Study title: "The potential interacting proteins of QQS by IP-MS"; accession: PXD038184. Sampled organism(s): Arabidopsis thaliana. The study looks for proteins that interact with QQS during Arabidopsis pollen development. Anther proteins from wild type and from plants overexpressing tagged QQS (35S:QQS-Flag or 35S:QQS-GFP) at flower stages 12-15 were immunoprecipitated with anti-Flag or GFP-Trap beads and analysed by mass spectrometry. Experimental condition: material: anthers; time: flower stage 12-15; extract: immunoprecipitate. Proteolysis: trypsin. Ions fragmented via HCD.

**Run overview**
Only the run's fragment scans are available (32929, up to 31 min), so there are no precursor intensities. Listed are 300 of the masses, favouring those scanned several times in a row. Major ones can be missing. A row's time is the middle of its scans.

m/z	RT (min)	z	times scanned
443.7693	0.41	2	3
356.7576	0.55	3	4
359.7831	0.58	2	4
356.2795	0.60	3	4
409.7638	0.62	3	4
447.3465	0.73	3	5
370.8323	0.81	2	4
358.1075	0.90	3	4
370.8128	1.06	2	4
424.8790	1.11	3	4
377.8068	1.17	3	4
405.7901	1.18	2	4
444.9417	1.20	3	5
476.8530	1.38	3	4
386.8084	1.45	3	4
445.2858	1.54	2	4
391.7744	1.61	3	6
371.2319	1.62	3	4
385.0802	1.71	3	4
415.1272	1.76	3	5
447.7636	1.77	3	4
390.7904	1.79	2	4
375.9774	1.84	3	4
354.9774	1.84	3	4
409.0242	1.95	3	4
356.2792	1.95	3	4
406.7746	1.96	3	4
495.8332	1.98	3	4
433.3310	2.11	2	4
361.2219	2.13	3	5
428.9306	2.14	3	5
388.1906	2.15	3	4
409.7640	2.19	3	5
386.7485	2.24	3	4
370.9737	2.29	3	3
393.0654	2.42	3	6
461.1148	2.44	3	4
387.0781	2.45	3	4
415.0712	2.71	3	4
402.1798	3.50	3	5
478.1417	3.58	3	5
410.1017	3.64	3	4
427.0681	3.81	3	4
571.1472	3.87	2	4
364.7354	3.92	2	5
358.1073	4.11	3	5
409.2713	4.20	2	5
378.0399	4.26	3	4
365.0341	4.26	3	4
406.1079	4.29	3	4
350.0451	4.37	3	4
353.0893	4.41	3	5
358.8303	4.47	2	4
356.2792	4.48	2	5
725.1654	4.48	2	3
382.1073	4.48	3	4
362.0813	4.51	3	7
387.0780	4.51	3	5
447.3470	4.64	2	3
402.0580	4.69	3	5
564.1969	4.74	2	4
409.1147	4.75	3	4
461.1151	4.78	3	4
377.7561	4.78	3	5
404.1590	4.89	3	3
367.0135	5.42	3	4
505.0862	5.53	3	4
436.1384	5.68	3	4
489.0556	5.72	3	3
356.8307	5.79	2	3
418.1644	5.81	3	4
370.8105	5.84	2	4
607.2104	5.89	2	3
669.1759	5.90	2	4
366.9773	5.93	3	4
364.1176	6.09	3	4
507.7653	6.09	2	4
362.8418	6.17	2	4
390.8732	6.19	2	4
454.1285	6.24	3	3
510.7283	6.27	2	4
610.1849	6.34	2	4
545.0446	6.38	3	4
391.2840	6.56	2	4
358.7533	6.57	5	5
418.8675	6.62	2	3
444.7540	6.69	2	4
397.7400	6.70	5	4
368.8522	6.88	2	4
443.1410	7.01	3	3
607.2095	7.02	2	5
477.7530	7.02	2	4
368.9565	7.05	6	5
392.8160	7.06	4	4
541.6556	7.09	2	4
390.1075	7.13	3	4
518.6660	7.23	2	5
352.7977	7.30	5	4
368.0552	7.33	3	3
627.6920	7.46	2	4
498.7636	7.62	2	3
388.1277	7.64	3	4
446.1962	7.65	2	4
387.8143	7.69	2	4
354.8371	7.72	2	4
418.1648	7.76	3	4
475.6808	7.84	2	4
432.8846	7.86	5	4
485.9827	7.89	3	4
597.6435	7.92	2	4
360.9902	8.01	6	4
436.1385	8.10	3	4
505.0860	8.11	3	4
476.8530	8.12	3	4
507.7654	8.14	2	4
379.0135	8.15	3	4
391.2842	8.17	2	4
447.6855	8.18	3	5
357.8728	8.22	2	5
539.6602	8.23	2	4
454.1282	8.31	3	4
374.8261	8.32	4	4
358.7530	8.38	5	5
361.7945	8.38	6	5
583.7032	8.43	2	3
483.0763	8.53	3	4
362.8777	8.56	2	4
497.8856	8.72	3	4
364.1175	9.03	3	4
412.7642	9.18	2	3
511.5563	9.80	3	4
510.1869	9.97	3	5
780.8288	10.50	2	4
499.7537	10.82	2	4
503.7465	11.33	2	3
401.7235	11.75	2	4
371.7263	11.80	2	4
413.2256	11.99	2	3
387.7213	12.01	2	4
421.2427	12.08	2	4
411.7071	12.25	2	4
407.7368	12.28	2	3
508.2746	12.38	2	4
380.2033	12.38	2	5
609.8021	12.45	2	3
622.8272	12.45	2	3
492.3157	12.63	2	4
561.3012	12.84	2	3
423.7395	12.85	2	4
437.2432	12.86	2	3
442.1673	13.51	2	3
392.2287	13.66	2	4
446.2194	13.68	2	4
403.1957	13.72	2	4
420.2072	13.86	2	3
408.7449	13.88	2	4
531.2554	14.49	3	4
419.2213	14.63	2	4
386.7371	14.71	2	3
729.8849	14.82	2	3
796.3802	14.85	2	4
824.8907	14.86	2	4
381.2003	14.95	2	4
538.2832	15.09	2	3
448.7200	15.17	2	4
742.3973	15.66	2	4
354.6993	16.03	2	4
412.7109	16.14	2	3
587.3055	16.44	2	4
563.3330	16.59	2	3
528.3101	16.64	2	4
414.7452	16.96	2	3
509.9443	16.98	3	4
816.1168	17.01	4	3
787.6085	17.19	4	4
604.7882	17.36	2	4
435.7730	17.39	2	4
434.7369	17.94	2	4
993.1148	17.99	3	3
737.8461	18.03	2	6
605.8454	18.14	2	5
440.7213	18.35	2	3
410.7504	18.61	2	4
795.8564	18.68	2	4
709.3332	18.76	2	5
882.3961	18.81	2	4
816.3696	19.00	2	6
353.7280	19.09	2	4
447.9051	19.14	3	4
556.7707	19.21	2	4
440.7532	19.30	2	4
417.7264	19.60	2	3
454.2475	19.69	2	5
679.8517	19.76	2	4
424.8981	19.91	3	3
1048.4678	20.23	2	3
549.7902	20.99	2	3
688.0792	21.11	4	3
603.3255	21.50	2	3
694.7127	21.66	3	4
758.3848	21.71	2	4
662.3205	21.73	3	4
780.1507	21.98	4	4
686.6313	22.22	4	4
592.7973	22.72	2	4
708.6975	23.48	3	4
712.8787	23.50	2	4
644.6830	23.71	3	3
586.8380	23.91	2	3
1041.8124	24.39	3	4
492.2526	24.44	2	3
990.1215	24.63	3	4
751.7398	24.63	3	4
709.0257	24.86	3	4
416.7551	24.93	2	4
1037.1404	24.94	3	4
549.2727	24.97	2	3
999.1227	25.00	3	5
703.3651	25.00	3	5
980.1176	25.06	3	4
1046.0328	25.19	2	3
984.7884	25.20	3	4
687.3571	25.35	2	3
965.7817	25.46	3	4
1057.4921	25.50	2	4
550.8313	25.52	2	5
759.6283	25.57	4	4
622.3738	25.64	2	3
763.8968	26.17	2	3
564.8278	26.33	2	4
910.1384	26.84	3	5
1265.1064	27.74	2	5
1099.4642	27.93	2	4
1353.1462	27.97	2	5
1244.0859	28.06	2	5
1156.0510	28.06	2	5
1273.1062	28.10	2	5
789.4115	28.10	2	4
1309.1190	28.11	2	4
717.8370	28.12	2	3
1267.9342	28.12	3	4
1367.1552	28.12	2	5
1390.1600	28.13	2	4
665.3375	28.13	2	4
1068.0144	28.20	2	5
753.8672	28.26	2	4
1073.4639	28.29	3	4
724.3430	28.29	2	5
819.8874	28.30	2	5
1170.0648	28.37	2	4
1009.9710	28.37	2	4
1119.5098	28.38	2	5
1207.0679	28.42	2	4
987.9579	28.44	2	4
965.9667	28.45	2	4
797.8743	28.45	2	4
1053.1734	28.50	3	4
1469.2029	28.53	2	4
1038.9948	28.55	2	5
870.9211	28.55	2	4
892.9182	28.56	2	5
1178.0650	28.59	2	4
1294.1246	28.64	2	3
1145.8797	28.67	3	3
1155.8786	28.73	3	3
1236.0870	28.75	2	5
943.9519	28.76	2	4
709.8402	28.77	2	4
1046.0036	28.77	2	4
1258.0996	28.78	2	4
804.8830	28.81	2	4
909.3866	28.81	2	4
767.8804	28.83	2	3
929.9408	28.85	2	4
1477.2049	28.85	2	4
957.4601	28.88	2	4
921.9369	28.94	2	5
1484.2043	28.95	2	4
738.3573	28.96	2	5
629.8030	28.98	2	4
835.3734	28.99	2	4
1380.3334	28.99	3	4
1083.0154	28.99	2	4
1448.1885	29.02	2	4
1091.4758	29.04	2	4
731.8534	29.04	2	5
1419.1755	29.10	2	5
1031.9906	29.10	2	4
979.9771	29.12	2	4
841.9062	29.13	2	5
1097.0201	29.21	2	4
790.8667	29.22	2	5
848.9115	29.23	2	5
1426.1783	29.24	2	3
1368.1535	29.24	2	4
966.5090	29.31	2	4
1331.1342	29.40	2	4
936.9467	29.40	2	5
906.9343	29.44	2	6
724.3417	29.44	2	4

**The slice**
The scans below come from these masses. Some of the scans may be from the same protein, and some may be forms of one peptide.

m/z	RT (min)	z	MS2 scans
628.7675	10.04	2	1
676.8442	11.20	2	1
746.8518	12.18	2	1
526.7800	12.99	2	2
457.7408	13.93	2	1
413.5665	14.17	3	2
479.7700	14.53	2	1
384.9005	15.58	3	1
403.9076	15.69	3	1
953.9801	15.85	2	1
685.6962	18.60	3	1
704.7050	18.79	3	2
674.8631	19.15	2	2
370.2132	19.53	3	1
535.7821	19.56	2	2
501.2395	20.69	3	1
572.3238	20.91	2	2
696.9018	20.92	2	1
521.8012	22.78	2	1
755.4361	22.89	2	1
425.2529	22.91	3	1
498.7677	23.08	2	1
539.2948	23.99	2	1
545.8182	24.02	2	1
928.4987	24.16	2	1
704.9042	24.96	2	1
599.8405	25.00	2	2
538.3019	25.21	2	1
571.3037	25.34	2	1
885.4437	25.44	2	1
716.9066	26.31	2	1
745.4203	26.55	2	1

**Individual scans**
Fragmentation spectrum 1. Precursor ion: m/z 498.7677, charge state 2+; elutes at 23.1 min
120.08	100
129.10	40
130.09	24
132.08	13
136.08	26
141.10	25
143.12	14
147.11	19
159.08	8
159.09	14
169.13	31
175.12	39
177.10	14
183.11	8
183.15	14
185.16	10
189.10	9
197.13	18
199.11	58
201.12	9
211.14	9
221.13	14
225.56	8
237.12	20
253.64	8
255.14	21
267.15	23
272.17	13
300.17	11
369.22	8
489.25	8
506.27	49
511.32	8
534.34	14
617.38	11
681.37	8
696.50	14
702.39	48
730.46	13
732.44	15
ID: FFPVPAYR
Match confidence: 0.90
Protein: Protein EXPORTIN 1A (XPO1, Q9SMV6) (or a close relative)
Annotated peaks: 175.12 y1, 506.27 y4, 253.64 y4^2+, 702.39 y6, 489.25 y4-NH3, 267.15 a2, 120.08 immonium F, 136.08 immonium Y

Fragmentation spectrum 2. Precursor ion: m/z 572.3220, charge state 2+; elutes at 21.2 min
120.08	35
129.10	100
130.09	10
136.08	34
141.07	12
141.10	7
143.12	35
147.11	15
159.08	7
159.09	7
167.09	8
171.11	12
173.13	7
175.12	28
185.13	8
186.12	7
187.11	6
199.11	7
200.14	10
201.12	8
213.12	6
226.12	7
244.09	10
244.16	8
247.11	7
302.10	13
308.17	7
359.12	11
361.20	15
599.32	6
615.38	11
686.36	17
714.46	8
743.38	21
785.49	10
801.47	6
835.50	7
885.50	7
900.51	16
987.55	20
ID: [+57.0215]-VSDAVVLIDR
Match confidence: 0.85
Other contenders: something unlisted (0.15)
Protein: Uridine 5'-monophosphate synthase (PYRE-F, Q42586) (or a close relative)
Annotated peaks: 175.12 y1, 615.38 y5, 714.46 y6, 785.49 y7, 900.51 y8, 987.55 y9, 226.12 b2-H2O, 129.10 a1

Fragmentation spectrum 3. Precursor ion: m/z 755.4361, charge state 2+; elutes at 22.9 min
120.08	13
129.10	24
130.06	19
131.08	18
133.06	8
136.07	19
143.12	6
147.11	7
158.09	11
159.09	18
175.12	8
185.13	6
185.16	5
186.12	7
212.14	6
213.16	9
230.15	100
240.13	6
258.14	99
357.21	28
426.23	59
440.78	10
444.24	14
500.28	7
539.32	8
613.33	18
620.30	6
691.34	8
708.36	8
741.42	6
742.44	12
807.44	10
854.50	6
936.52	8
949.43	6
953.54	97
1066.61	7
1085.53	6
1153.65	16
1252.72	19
ID: [+57.0215]-TVVSIPNGPSALAVK
Match confidence: 0.35
Other contenders: something unlisted (0.65)
Protein: Fructose-bisphosphate aldolase 2, chloroplastic (FBA2, Q944G9) (or a close relative), if the peptide is right
Annotated peaks: 147.11 y1, 742.44 y8, 953.54 y10, 1066.61 y11, 1153.65 y12, 1252.72 y13, 258.14 b2, 357.21 b3, 444.24 b4, 129.10 y1-H2O, 936.52 y10-NH3, 240.13 b2-H2O, 426.23 b4-H2O, 539.32 b5-H2O, 807.44 b8-H2O, 131.08 a1, 230.15 a2, 185.13 internal AL

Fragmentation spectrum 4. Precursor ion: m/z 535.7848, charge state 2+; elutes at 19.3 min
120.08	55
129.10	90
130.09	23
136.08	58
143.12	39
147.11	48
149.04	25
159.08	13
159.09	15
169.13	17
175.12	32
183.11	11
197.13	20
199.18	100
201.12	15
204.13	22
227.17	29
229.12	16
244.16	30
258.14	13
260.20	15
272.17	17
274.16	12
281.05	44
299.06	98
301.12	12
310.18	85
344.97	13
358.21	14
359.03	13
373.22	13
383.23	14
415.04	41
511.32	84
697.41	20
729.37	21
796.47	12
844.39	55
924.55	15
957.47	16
ID: LLDANWNPK
Match confidence: 0.99
Protein: Protein argonaute 4 (AGO4, Q9ZVD5)
Annotated peaks: 147.11 y1, 244.16 y2, 358.21 y3, 729.37 y6, 844.39 y7, 957.47 y8, 227.17 b2, 129.10 y1-H2O, 130.09 y1-NH3, 199.18 a2, 159.09 immonium W

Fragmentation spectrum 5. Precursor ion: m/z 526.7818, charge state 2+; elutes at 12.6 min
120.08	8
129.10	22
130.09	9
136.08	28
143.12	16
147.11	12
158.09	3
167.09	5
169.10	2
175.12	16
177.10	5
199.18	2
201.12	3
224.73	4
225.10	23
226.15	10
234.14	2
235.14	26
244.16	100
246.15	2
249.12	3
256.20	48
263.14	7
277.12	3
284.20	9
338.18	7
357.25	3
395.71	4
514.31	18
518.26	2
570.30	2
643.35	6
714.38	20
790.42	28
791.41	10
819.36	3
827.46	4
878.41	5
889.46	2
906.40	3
ID: SHIPLEEAR as its M+1 isotope
Match confidence: 0.70
Other contenders: YVFEPNKR (0.15); something unlisted (0.15)
Protein: NADP-dependent malic enzyme 4, chloroplastic (NADP-ME4, Q9CA83), if the peptide is right
Annotated peaks, assuming the first: 175.12 y1, 246.15 y2, 714.38 y6, 827.46 y7, 225.10 b2, 338.18 b3, 158.09 y1-NH3

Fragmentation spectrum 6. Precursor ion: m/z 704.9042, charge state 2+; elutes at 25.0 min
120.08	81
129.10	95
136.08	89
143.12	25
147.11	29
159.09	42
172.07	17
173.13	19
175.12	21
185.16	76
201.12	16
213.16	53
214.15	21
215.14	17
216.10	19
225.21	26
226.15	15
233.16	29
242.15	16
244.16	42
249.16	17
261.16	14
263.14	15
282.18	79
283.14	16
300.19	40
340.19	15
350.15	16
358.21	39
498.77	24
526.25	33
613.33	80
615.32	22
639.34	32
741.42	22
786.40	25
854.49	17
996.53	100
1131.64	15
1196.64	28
ID: VISIPLEE[+57.0215]LPNK
Match confidence: 0.45
Other contenders: VISIPLE[+57.0215]ELPNK (0.30); something unlisted (0.25)
Protein: Calcium sensing receptor, chloroplastic (CAS, Q9FN48), if the peptide is right
Annotated peaks, assuming the first: 147.11 y1, 261.16 y2, 358.21 y3, 786.40 y6, 996.53 y8, 498.77 y8^2+, 213.16 b2, 300.19 b3, 129.10 y1-H2O, 282.18 b3-H2O, 185.16 a2, 340.19 internal PLE, 526.25 internal PLEE[+57.0215], 639.34 internal PLEE[+57.0215]L

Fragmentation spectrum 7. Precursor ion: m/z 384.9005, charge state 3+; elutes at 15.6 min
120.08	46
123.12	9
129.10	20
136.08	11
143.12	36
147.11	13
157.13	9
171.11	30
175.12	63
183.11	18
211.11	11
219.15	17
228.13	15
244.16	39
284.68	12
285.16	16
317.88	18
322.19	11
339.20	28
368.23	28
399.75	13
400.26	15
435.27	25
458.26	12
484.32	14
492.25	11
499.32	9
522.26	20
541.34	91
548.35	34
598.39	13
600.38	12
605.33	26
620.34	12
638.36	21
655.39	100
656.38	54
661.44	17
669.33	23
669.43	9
ID: KPEHIIIFR
Match confidence: 0.99
Protein: Protein argonaute 4 (AGO4, Q9ZVD5) (or a close relative)
Annotated peaks: 175.12 y1, 322.19 y2, 435.27 y3, 548.35 y4, 661.44 y5, 399.75 y6^2+, 492.25 b4, 605.33 b5, 120.08 immonium F

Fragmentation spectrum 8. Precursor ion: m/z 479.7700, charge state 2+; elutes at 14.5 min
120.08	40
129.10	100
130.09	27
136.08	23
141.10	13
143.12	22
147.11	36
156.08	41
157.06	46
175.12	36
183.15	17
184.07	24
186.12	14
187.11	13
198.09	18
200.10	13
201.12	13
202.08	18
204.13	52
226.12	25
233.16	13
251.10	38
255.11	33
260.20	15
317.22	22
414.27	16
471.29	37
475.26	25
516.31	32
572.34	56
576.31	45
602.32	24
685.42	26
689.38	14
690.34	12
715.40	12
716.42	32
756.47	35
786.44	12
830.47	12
ID: [+57.0215]-ANSLAQLGK
Match confidence: 0.90
Protein: Fructose-bisphosphate aldolase 2, chloroplastic (FBA2, Q944G9) (or a close relative)
Annotated peaks: 147.11 y1, 204.13 y2, 317.22 y3, 516.31 y5, 830.47 y8, 129.10 y1-H2O, 130.09 y1-NH3, 186.12 y2-H2O, 187.11 y2-NH3

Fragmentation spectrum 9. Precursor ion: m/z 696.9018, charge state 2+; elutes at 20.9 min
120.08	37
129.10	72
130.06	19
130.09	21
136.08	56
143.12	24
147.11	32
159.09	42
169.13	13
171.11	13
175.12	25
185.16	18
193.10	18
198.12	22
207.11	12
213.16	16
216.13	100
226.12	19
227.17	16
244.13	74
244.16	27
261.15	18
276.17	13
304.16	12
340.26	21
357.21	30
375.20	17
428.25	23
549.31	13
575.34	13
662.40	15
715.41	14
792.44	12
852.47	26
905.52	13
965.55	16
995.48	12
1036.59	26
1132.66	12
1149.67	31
ID: [+57.0215]-SVIALHNLINNK
Match confidence: 0.70
Other contenders: something unlisted (0.30)
Protein: 26S proteasome non-ATPase regulatory subunit 7 homolog A (RPN8A, O24412), if the peptide is right
Annotated peaks: 147.11 y1, 261.15 y2, 375.20 y3, 715.41 y6, 852.47 y7, 965.55 y8, 1036.59 y9, 1149.67 y10, 575.34 y10^2+, 244.13 b2, 357.21 b3, 428.25 b4, 792.44 b7, 905.52 b8, 1132.66 b10, 129.10 y1-H2O, 130.09 y1-NH3, 226.12 b2-H2O, 216.13 a2, 185.16 internal VI-CO, 213.16 internal VI, 227.17 internal LI

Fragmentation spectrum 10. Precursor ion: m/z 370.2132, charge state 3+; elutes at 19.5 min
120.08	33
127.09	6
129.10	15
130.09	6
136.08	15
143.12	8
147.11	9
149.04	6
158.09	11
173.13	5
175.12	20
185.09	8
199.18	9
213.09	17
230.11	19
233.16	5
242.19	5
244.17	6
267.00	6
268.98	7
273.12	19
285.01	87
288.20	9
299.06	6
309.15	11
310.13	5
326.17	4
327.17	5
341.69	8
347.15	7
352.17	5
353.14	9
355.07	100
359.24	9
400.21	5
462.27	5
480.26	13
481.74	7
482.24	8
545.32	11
ID: LLEAHWAIR
Match confidence: 0.90
Protein: ATP-dependent helicase BRM (BRM, Q6EVK6)
Annotated peaks: 175.12 y1, 288.20 y2, 359.24 y3, 545.32 y4, 341.69 y5^2+, 158.09 y1-NH3, 199.18 a2

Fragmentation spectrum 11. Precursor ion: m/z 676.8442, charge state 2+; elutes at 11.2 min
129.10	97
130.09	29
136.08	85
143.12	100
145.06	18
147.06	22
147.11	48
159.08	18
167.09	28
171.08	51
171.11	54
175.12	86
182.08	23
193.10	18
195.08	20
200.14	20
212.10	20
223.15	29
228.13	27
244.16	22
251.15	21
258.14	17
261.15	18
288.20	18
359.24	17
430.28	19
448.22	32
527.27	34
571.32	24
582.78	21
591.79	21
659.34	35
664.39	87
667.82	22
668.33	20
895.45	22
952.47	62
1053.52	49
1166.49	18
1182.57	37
ID: AVETGGC[+71.0371]PHAAIR
Match confidence: 0.75
Other contenders: something unlisted (0.25)
Protein: Urease accessory protein G (AT9943_LOCUS8474, A0A7G2EHD2), if the peptide is right
Annotated peaks: 175.12 y1, 288.20 y2, 359.24 y3, 430.28 y4, 664.39 y6, 895.45 y8, 952.47 y9, 1053.52 y10, 527.27 y10^2+, 1182.57 y11, 591.79 y11^2+, 171.11 b2, 582.78 y11-H2O^2+, 143.12 a2, 668.33 precursor-NH3^2+, 159.08 internal TG

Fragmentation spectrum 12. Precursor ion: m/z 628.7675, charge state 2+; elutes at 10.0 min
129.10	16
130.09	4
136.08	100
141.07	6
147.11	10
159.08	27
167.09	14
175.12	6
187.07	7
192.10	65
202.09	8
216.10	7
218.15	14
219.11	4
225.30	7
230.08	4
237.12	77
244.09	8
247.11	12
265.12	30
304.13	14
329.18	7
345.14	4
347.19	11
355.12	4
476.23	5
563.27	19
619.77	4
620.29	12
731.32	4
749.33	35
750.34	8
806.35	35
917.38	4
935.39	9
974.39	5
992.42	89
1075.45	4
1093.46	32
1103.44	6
ID: YTGEGE[+57.0215]SEEAK
Match confidence: 0.45
Other contenders: YTGE[+57.0215]GESEEAK (0.30); something unlisted (0.25)
Protein: Fructose-bisphosphate aldolase 2, chloroplastic (FBA2, Q944G9) (or a close relative), if the peptide is right
Annotated peaks, assuming the first: 147.11 y1, 218.15 y2, 347.19 y3, 476.23 y4, 563.27 y5, 749.33 y6, 806.35 y7, 935.39 y8, 992.42 y9, 1093.46 y10, 265.12 b2, 129.10 y1-H2O, 130.09 y1-NH3, 329.18 y3-H2O, 731.32 y6-H2O, 917.38 y8-H2O, 1075.45 y10-H2O, 247.11 b2-H2O, 304.13 b3-H2O, 237.12 a2, 141.07 internal TG-H2O, 159.08 internal TG, 187.07 internal GE, 216.10 internal GE[+57.0215]-CO, 244.09 internal GE[+57.0215], 345.14 internal TGEG, 136.08 immonium Y

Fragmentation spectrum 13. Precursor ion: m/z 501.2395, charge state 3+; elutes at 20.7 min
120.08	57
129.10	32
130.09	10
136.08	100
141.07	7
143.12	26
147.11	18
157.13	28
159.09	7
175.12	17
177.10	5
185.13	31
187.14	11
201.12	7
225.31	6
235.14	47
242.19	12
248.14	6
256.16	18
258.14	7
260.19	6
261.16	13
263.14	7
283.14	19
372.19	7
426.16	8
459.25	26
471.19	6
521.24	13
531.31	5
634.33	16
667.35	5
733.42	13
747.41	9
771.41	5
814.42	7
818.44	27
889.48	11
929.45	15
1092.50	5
ID: YVFYDFAHPSQK
Match confidence: 0.99
Protein: GDSL esterase/lipase EXL6 (EXL6, Q93X94)
Annotated peaks: 147.11 y1, 459.25 y4, 667.35 y6, 814.42 y7, 929.45 y8, 1092.50 y9, 263.14 b2, 129.10 y1-H2O, 130.09 y1-NH3, 258.14 y2-NH3, 235.14 a2, 426.16 internal FYD, 471.19 internal DFAH, 120.08 immonium F, 136.08 immonium Y

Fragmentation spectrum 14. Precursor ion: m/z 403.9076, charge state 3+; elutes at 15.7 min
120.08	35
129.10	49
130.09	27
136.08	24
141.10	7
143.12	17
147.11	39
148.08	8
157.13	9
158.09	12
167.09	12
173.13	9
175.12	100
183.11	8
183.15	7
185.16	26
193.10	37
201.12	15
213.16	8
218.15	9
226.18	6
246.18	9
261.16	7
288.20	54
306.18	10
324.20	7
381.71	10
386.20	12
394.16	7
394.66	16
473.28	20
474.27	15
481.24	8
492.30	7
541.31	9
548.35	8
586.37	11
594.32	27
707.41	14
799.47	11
ID: KPEH[+57.0215]IIIFR
Match confidence: 0.25
Other contenders: KPE[+57.0215]HIIIFR (0.10); something unlisted (0.65)
Protein: Protein argonaute 4 (AGO4, Q9ZVD5) (or a close relative), if the peptide is right
Annotated peaks, assuming the first: 175.12 y1, 548.35 y4, 541.31 y8^2+, 158.09 y1-NH3, 120.08 immonium F

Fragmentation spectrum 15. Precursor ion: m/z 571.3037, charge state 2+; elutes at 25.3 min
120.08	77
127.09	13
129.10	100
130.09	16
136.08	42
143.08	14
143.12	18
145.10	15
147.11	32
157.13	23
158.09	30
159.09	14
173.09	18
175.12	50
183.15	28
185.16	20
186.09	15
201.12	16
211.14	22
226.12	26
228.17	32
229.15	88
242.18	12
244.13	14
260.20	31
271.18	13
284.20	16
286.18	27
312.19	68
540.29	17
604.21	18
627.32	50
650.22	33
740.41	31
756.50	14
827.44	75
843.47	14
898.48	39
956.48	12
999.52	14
ID: AATASLSAFFR
Match confidence: 0.99
Protein: Exosome complex exonuclease RRP46 homolog (RRP46, Q9LX74)
Annotated peaks: 175.12 y1, 540.29 y4, 627.32 y5, 740.41 y6, 827.44 y7, 898.48 y8, 999.52 y9, 143.08 b2, 244.13 b3, 158.09 y1-NH3, 226.12 b3-H2O, 120.08 immonium F

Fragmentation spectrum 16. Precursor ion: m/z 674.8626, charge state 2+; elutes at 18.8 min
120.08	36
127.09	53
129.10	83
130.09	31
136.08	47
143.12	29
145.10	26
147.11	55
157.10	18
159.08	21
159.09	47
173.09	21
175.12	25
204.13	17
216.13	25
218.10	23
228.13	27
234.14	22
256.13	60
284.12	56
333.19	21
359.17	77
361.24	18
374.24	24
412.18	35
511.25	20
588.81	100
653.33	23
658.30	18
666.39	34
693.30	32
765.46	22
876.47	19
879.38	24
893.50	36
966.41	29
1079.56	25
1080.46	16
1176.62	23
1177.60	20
ID: ATPE[+57.0215]QVAAYTLK
Match confidence: 0.90
Protein: Fructose-bisphosphate aldolase 2, chloroplastic (FBA2, Q944G9)
Annotated peaks: 147.11 y1, 361.24 y3, 666.39 y6, 765.46 y7, 893.50 y8, 1079.56 y9, 1176.62 y10, 588.81 y10^2+, 173.09 b2, 129.10 y1-H2O, 130.09 y1-NH3, 876.47 y8-NH3, 145.10 a2, 412.18 internal PE[+57.0215]Q, 511.25 internal PE[+57.0215]QV, 653.33 internal PE[+57.0215]QVAA, 136.08 immonium Y

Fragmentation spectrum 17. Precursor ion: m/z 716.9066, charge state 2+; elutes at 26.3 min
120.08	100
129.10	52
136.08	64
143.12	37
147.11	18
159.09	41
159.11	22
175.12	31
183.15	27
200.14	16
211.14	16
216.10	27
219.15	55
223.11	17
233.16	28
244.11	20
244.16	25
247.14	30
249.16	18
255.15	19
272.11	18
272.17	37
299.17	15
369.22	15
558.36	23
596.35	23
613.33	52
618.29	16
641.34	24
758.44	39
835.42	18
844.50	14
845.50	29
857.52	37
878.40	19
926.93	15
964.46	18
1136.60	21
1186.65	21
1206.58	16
ID: VFTDIVAEGLQIK
Match confidence: 0.90
Protein: GDSL esterase/lipase EXL6 (EXL6, Q93X94)
Annotated peaks: 147.11 y1, 558.36 y5, 758.44 y7, 857.52 y8, 1186.65 y11, 247.14 b2, 129.10 y1-H2O, 219.15 a2, 299.17 internal GLQ, 120.08 immonium F

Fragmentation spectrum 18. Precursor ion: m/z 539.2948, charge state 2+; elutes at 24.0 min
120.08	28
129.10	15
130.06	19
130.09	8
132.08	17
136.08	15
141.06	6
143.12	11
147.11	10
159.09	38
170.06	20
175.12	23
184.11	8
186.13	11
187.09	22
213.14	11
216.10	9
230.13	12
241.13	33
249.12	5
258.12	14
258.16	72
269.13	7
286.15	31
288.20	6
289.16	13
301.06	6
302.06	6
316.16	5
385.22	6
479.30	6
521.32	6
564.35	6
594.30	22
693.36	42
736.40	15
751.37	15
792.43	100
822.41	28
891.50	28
ID: WVVVNFSAR
Match confidence: 0.99
Protein: Protein argonaute 4 (AGO4, Q9ZVD5)
Annotated peaks: 175.12 y1, 594.30 y5, 693.36 y6, 792.43 y7, 891.50 y8, 286.15 b2, 385.22 b3, 258.16 a2, 120.08 immonium F, 159.09 immonium W

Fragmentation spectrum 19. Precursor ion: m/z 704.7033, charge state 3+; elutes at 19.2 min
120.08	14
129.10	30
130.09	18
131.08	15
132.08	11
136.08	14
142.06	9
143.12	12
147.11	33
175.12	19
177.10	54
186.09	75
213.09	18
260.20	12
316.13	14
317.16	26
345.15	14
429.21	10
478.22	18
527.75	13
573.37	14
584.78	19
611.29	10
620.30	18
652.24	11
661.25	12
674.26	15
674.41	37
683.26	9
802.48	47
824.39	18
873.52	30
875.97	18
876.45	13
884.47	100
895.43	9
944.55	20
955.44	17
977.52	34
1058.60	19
ID: [+57.0215]-TWGGRPENVNAAQTTLLAR
Match confidence: 0.80
Other contenders: something unlisted (0.20)
Protein: Fructose-bisphosphate aldolase 2, chloroplastic (FBA2, Q944G9), if the peptide is right
Annotated peaks: 175.12 y1, 573.37 y5, 674.41 y6, 802.48 y7, 873.52 y8, 944.55 y9, 1058.60 y10, 884.47 y17^2+, 977.52 y18^2+, 345.15 b2, 955.44 b8, 478.22 b8^2+, 527.75 b9^2+, 584.78 b10^2+, 620.30 b11^2+, 875.97 y17-NH3^2+, 611.29 b11-H2O^2+, 131.08 a1, 317.16 a2, 186.09 internal NA

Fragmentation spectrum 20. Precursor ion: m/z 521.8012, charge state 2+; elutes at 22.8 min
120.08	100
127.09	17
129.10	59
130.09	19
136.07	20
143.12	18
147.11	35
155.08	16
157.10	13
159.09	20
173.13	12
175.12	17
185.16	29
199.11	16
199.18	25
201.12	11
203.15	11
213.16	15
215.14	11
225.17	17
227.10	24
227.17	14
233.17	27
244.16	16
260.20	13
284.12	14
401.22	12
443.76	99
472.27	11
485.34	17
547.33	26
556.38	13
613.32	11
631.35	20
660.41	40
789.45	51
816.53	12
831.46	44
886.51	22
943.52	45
ID: VGPEIC[+71.0371]LLK
Match confidence: 0.75
Other contenders: something unlisted (0.25)
Protein: Uridine 5'-monophosphate synthase (PYRE-F, Q42586), if the peptide is right
Annotated peaks: 147.11 y1, 260.20 y2, 547.33 y4, 660.41 y5, 789.45 y6, 886.51 y7, 443.76 y7^2+, 943.52 y8, 472.27 y8^2+, 157.10 b2, 130.09 y1-NH3, 129.10 a2, 127.09 internal GP-CO, 155.08 internal GP, 199.11 internal PE-CO, 199.18 internal LL-CO, 227.10 internal PE, 227.17 internal LL, 284.12 internal GPE, 401.22 internal IC[+71.0371]L

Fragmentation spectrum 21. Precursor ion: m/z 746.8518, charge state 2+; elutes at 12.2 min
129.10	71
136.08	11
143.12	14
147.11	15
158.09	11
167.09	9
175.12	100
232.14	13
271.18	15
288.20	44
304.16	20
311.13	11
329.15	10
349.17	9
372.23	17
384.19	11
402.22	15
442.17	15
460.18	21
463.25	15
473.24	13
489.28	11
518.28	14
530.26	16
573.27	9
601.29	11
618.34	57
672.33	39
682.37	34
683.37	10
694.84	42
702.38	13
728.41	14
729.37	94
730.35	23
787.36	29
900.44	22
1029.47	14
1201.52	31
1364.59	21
ID: no confident match

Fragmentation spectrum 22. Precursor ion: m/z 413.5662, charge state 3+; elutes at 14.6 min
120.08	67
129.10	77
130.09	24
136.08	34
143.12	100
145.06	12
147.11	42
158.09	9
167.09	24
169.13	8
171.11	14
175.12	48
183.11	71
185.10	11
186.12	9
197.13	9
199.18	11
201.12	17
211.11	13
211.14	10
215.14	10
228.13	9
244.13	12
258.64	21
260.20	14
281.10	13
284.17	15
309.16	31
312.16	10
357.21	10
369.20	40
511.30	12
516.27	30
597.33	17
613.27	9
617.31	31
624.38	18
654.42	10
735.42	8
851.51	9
ID: GSSGVVQLVQHK
Match confidence: 0.90
Protein: Mitogen-activated protein kinase kinase 2 (MKK2, Q9S7U9)
Annotated peaks: 147.11 y1, 284.17 y2, 511.30 y4, 624.38 y5, 851.51 y7, 145.06 b2, 129.10 y1-H2O, 130.09 y1-NH3, 735.42 y6-NH3

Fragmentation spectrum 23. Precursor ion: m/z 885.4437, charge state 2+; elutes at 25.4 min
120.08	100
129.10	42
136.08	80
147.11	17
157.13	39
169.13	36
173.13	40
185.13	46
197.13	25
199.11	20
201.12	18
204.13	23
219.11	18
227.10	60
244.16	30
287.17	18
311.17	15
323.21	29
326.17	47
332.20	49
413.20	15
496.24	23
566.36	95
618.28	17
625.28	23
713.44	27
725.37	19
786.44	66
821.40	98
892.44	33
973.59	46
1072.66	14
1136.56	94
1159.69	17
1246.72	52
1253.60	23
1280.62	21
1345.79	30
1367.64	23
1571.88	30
ID: AIFASGSPFAPVEYEGK
Match confidence: 0.99
Protein: NADP-dependent malic enzyme 4, chloroplastic (NADP-ME4, Q9CA83)
Annotated peaks: 147.11 y1, 204.13 y2, 496.24 y4, 625.28 y5, 821.40 y7, 892.44 y8, 1136.56 y10, 1280.62 y12, 1367.64 y13, 185.13 b2, 332.20 b3, 129.10 y1-H2O, 157.13 a2, 169.13 internal PV-CO, 197.13 internal PV, 219.11 internal FA, 326.17 internal PVE, 618.28 internal PVEYE, 120.08 immonium F, 136.08 immonium Y

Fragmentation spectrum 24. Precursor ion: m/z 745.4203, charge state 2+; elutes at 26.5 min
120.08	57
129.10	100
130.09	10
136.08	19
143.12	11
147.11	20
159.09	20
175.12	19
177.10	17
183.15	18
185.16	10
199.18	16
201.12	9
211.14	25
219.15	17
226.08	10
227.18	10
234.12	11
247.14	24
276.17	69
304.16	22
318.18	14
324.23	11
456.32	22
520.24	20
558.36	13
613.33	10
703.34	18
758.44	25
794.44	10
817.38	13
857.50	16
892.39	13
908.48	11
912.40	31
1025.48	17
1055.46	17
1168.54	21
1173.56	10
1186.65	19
Relative to scan 17, the neutral mass is about 57.03 Da heavier. Recurring here: scan 17's y1, y5, y7, y8 and y11. Moved by the same mass: that scan's b2 to 304.16.
ID: [+57.0215]-VFTDIVAEGLQIK
Match confidence: 0.65
Other contenders: something unlisted (0.35)
Protein: GDSL esterase/lipase EXL6 (EXL6, Q93X94), if the peptide is right
Annotated peaks: 147.11 y1, 558.36 y5, 758.44 y7, 857.50 y8, 1186.65 y11, 304.16 b2, 520.24 b4, 130.09 y1-NH3, 129.10 a1, 276.17 a2, 120.08 immonium F

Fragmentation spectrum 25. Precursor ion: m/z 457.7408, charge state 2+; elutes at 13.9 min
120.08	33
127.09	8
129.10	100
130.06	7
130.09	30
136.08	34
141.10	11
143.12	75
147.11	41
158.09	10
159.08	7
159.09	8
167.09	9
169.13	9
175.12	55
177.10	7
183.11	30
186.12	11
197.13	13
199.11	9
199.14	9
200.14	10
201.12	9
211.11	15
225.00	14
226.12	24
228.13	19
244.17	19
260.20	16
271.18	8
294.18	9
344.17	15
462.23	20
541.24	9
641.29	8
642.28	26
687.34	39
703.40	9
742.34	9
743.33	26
ID: LNPQWEK
Match confidence: 0.75
Other contenders: something unlisted (0.25)
Protein: F20D22.4 protein (F20D22.4, O64488), if the peptide is right
Annotated peaks: 147.11 y1, 462.23 y3, 687.34 y5, 344.17 y5^2+, 228.13 b2, 129.10 y1-H2O, 130.09 y1-NH3, 211.11 b2-NH3, 200.14 a2, 541.24 internal PQWE, 159.09 immonium W

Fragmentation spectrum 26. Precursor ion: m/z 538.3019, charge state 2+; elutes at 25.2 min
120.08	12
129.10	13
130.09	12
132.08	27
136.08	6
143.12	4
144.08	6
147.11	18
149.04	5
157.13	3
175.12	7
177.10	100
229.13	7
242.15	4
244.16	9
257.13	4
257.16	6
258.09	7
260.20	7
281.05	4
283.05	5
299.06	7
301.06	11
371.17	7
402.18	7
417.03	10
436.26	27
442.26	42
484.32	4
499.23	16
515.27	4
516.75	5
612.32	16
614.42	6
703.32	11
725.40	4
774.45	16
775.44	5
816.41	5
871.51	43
ID: [+57.0215]-FPC[+57.0215]IQIIK
Match confidence: 0.85
Other contenders: something unlisted (0.15)
Protein: Urease accessory protein G (AT9943_LOCUS8474, A0A7G2EHD2) (or a close relative)
Annotated peaks: 147.11 y1, 260.20 y2, 614.42 y5, 774.45 y6, 871.51 y7, 436.26 y7^2+, 703.32 b5, 816.41 b6, 129.10 y1-H2O, 130.09 y1-NH3, 177.10 a1, 242.15 internal IQ, 258.09 internal PC[+57.0215], 371.17 internal PC[+57.0215]I, 402.18 internal C[+57.0215]IQ, 499.23 internal PC[+57.0215]IQ, 515.27 internal C[+57.0215]IQI, 612.32 internal PC[+57.0215]IQI, 120.08 immonium F

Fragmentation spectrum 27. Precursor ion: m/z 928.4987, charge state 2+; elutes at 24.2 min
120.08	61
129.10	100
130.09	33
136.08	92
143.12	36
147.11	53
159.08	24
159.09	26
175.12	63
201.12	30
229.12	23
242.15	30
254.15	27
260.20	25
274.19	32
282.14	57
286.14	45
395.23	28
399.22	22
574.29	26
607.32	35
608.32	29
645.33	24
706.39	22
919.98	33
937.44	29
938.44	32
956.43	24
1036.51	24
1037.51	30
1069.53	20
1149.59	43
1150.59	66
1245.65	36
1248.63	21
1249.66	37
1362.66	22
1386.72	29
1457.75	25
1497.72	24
ID: DVALAHVLVYEAPSASGR as its M+1 isotope
Match confidence: 0.90
Protein: Cinnamoyl-CoA reductase 1 (CCR1, Q9S9N9)
Annotated peaks: 175.12 y1, 574.29 y6, 645.33 y7, 937.44 y9, 1036.51 y10, 1149.59 y11, 286.14 b3, 399.22 b4, 607.32 b6, 706.39 b7, 136.08 immonium Y, 938.44 y9 isotope, 1037.51 y10 isotope, 1150.59 y11 isotope

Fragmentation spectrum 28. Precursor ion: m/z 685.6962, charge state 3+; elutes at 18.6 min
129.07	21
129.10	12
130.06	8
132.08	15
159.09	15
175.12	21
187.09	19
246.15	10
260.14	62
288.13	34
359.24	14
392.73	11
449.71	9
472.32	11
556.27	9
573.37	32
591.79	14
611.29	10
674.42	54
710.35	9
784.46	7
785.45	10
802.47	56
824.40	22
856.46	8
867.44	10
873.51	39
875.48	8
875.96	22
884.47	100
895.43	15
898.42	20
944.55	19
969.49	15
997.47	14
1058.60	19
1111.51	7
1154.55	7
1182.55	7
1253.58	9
ID: TWGGRPENVNAAQTTLLAR
Match confidence: 0.99
Protein: Fructose-bisphosphate aldolase 2, chloroplastic (FBA2, Q944G9)
Annotated peaks: 175.12 y1, 246.15 y2, 359.24 y3, 472.32 y4, 573.37 y5, 674.42 y6, 802.47 y7, 873.51 y8, 944.55 y9, 1058.60 y10, 884.47 y17^2+, 288.13 b2, 898.42 b8, 449.71 b8^2+, 997.47 b9, 1111.51 b10, 556.27 b10^2+, 1182.55 b11, 591.79 b11^2+, 1253.58 b12, 784.46 y7-H2O, 785.45 y7-NH3, 392.73 y7-H2O^2+, 875.96 y17-NH3^2+, 260.14 a2, 969.49 a9, 159.09 immonium W

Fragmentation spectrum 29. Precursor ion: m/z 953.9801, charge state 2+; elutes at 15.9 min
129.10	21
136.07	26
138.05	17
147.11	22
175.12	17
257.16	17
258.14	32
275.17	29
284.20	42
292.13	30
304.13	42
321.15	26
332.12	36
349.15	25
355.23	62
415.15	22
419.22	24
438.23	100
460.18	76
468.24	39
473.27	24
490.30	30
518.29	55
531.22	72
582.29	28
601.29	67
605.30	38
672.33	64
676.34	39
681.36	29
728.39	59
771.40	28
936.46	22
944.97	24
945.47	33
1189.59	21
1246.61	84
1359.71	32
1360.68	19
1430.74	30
ID: no confident match

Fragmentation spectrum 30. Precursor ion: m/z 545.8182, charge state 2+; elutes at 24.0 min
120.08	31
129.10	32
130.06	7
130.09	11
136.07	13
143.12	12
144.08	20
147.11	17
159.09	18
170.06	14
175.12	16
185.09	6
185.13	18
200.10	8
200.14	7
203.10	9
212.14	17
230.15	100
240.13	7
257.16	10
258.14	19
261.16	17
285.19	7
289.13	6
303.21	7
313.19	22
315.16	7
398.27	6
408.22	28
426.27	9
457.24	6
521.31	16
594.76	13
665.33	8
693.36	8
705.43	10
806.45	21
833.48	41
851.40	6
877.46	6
ID: [+57.0215]-SLGAAIIFNK
Match confidence: 0.65
Other contenders: something unlisted (0.35)
Protein: Aquaporin PIP1-2 (PIP1-2, Q06611), if the peptide is right
Annotated peaks: 147.11 y1, 261.16 y2, 408.22 y3, 521.31 y4, 705.43 y6, 833.48 y8, 258.14 b2, 315.16 b3, 457.24 b5, 129.10 y1-H2O, 130.09 y1-NH3, 240.13 b2-H2O, 230.15 a2, 185.13 internal AI, 200.10 internal GAA, 313.19 internal LGAA, 120.08 immonium F

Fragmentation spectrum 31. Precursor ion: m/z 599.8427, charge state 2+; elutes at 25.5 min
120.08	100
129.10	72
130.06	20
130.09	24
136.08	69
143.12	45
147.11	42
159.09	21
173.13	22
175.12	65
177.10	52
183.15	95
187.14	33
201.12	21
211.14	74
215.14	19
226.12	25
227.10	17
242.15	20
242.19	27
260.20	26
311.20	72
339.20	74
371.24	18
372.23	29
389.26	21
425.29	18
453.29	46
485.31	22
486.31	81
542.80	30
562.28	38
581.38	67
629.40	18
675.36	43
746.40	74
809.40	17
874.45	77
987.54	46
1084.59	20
ID: IPLQALANAMR as its M+1 isotope
Match confidence: 0.99
Protein: Protein argonaute 4 (AGO4, Q9ZVD5)
Annotated peaks: 175.12 y1, 562.28 y5, 675.36 y6, 746.40 y7, 874.45 y8, 987.54 y9, 1084.59 y10, 542.80 y10^2+, 211.14 b2, 183.15 a2, 339.20 internal PLQ

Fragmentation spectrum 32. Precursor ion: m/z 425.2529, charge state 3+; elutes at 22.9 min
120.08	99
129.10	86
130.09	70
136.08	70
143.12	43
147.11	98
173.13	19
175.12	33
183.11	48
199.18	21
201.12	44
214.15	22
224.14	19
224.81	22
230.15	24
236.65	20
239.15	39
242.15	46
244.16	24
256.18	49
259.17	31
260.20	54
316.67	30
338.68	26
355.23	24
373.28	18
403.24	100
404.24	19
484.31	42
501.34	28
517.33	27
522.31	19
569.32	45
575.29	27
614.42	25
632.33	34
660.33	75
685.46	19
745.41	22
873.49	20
Against scan 26, this peptide measures about 198.15 Da heavier. Recurring here: that scan's y1, y2 and y5.
ID: VRFPC[+57.0215]IQIIK
Match confidence: 0.99
Protein: Urease accessory protein G (AT9943_LOCUS8474, A0A7G2EHD2) (or a close relative)
Annotated peaks: 147.11 y1, 260.20 y2, 373.28 y3, 501.34 y4, 614.42 y5, 256.18 b2, 403.24 b3, 660.33 b5, 129.10 y1-H2O, 130.09 y1-NH3, 484.31 y4-NH3, 239.15 b2-NH3, 120.08 b2-NH3^2+, 632.33 a5, 214.15 internal IQ-CO, 242.15 internal IQ, 355.23 internal IQI

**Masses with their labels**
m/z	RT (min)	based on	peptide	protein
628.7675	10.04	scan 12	YTGEGE[+57.0215]SEEAK (only a guess)	FBA2 (or a close relative), if the peptide is right
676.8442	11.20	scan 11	AVETGGC[+71.0371]PHAAIR (uncertain)	Urease accessory protein G (A0A7G2EHD2), if the peptide is right
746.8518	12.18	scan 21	unassigned	-
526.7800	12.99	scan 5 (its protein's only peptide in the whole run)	SHIPLEEAR as its M+1 isotope (uncertain)	NADP-ME4, if the peptide is right (rests on one peptide)
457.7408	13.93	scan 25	LNPQWEK (uncertain)	F20D22.4, if the peptide is right
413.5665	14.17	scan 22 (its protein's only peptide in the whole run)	GSSGVVQLVQHK	MKK2 (rests on one peptide)
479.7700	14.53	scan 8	[+57.0215]-ANSLAQLGK	FBA2 (or a close relative)
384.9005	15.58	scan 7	KPEHIIIFR	AGO4 (or a close relative)
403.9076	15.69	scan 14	KPEH[+57.0215]IIIFR (only a guess)	AGO4 (or a close relative), if the peptide is right
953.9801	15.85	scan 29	unassigned	-
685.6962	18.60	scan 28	TWGGRPENVNAAQTTLLAR	FBA2
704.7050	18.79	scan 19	[+57.0215]-TWGGRPENVNAAQTTLLAR (uncertain)	FBA2, if the peptide is right
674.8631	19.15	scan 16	ATPE[+57.0215]QVAAYTLK	FBA2
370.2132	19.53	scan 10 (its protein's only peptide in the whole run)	LLEAHWAIR	BRM (rests on one peptide)
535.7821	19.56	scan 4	LLDANWNPK	AGO4
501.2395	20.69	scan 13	YVFYDFAHPSQK	EXL6
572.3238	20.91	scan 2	[+57.0215]-VSDAVVLIDR	PYRE-F (or a close relative)
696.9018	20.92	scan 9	[+57.0215]-SVIALHNLINNK (uncertain)	RPN8A, if the peptide is right
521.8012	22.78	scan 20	VGPEIC[+71.0371]LLK (uncertain)	PYRE-F, if the peptide is right
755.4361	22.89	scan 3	[+57.0215]-TVVSIPNGPSALAVK (only a guess)	FBA2 (or a close relative), if the peptide is right
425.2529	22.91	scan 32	VRFPC[+57.0215]IQIIK	Urease accessory protein G (A0A7G2EHD2) (or a close relative)
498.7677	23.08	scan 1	FFPVPAYR	XPO1 (or a close relative)
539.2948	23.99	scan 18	WVVVNFSAR	AGO4
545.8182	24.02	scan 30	[+57.0215]-SLGAAIIFNK (uncertain)	PIP1-2, if the peptide is right
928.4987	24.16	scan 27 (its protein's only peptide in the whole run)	DVALAHVLVYEAPSASGR as its M+1 isotope	CCR1 (rests on one peptide)
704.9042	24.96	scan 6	VISIPLEE[+57.0215]LPNK (only a guess)	CAS, if the peptide is right
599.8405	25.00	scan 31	IPLQALANAMR as its M+1 isotope	AGO4
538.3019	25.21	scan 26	[+57.0215]-FPC[+57.0215]IQIIK	Urease accessory protein G (A0A7G2EHD2) (or a close relative)
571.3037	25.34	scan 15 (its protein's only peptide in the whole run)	AATASLSAFFR	RRP46 (rests on one peptide)
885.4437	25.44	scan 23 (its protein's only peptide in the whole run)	AIFASGSPFAPVEYEGK	NADP-ME4 (rests on one peptide)
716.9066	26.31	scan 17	VFTDIVAEGLQIK	EXL6
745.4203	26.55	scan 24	[+57.0215]-VFTDIVAEGLQIK (uncertain)	EXL6, if the peptide is right

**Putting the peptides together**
- Scans 4, 7, 18 and 31: 4 peptides of Protein argonaute 4 (AGO4, Q9ZVD5). These scans cover residues 200-210, 509-517, 733-741 and 766-774 of its 924 residues. 1 of the peptides could also come from a close relative. Scan 14 may belong here too.
- Scans 8, 16 and 28: 3 peptides of Fructose-bisphosphate aldolase 2, chloroplastic (FBA2, Q944G9). These scans cover residues 281-292, 348-366 and 369-377 of its 398 residues. 1 of the peptides could also come from a close relative. Scans 3, 12 and 19 may belong here too.
- Scans 13 and 17: 2 peptides of GDSL esterase/lipase EXL6 (EXL6, Q93X94). These scans cover residues 75-87 and 314-325 of its 343 residues. Scan 24 may belong here too.
- Scans 26 and 32: 2 peptides of Urease accessory protein G (AT9943_LOCUS8474, A0A7G2EHD2). These scans cover residues 118-127 of its 435 residues. Each could also come from a close relative. Scan 11 may belong here too.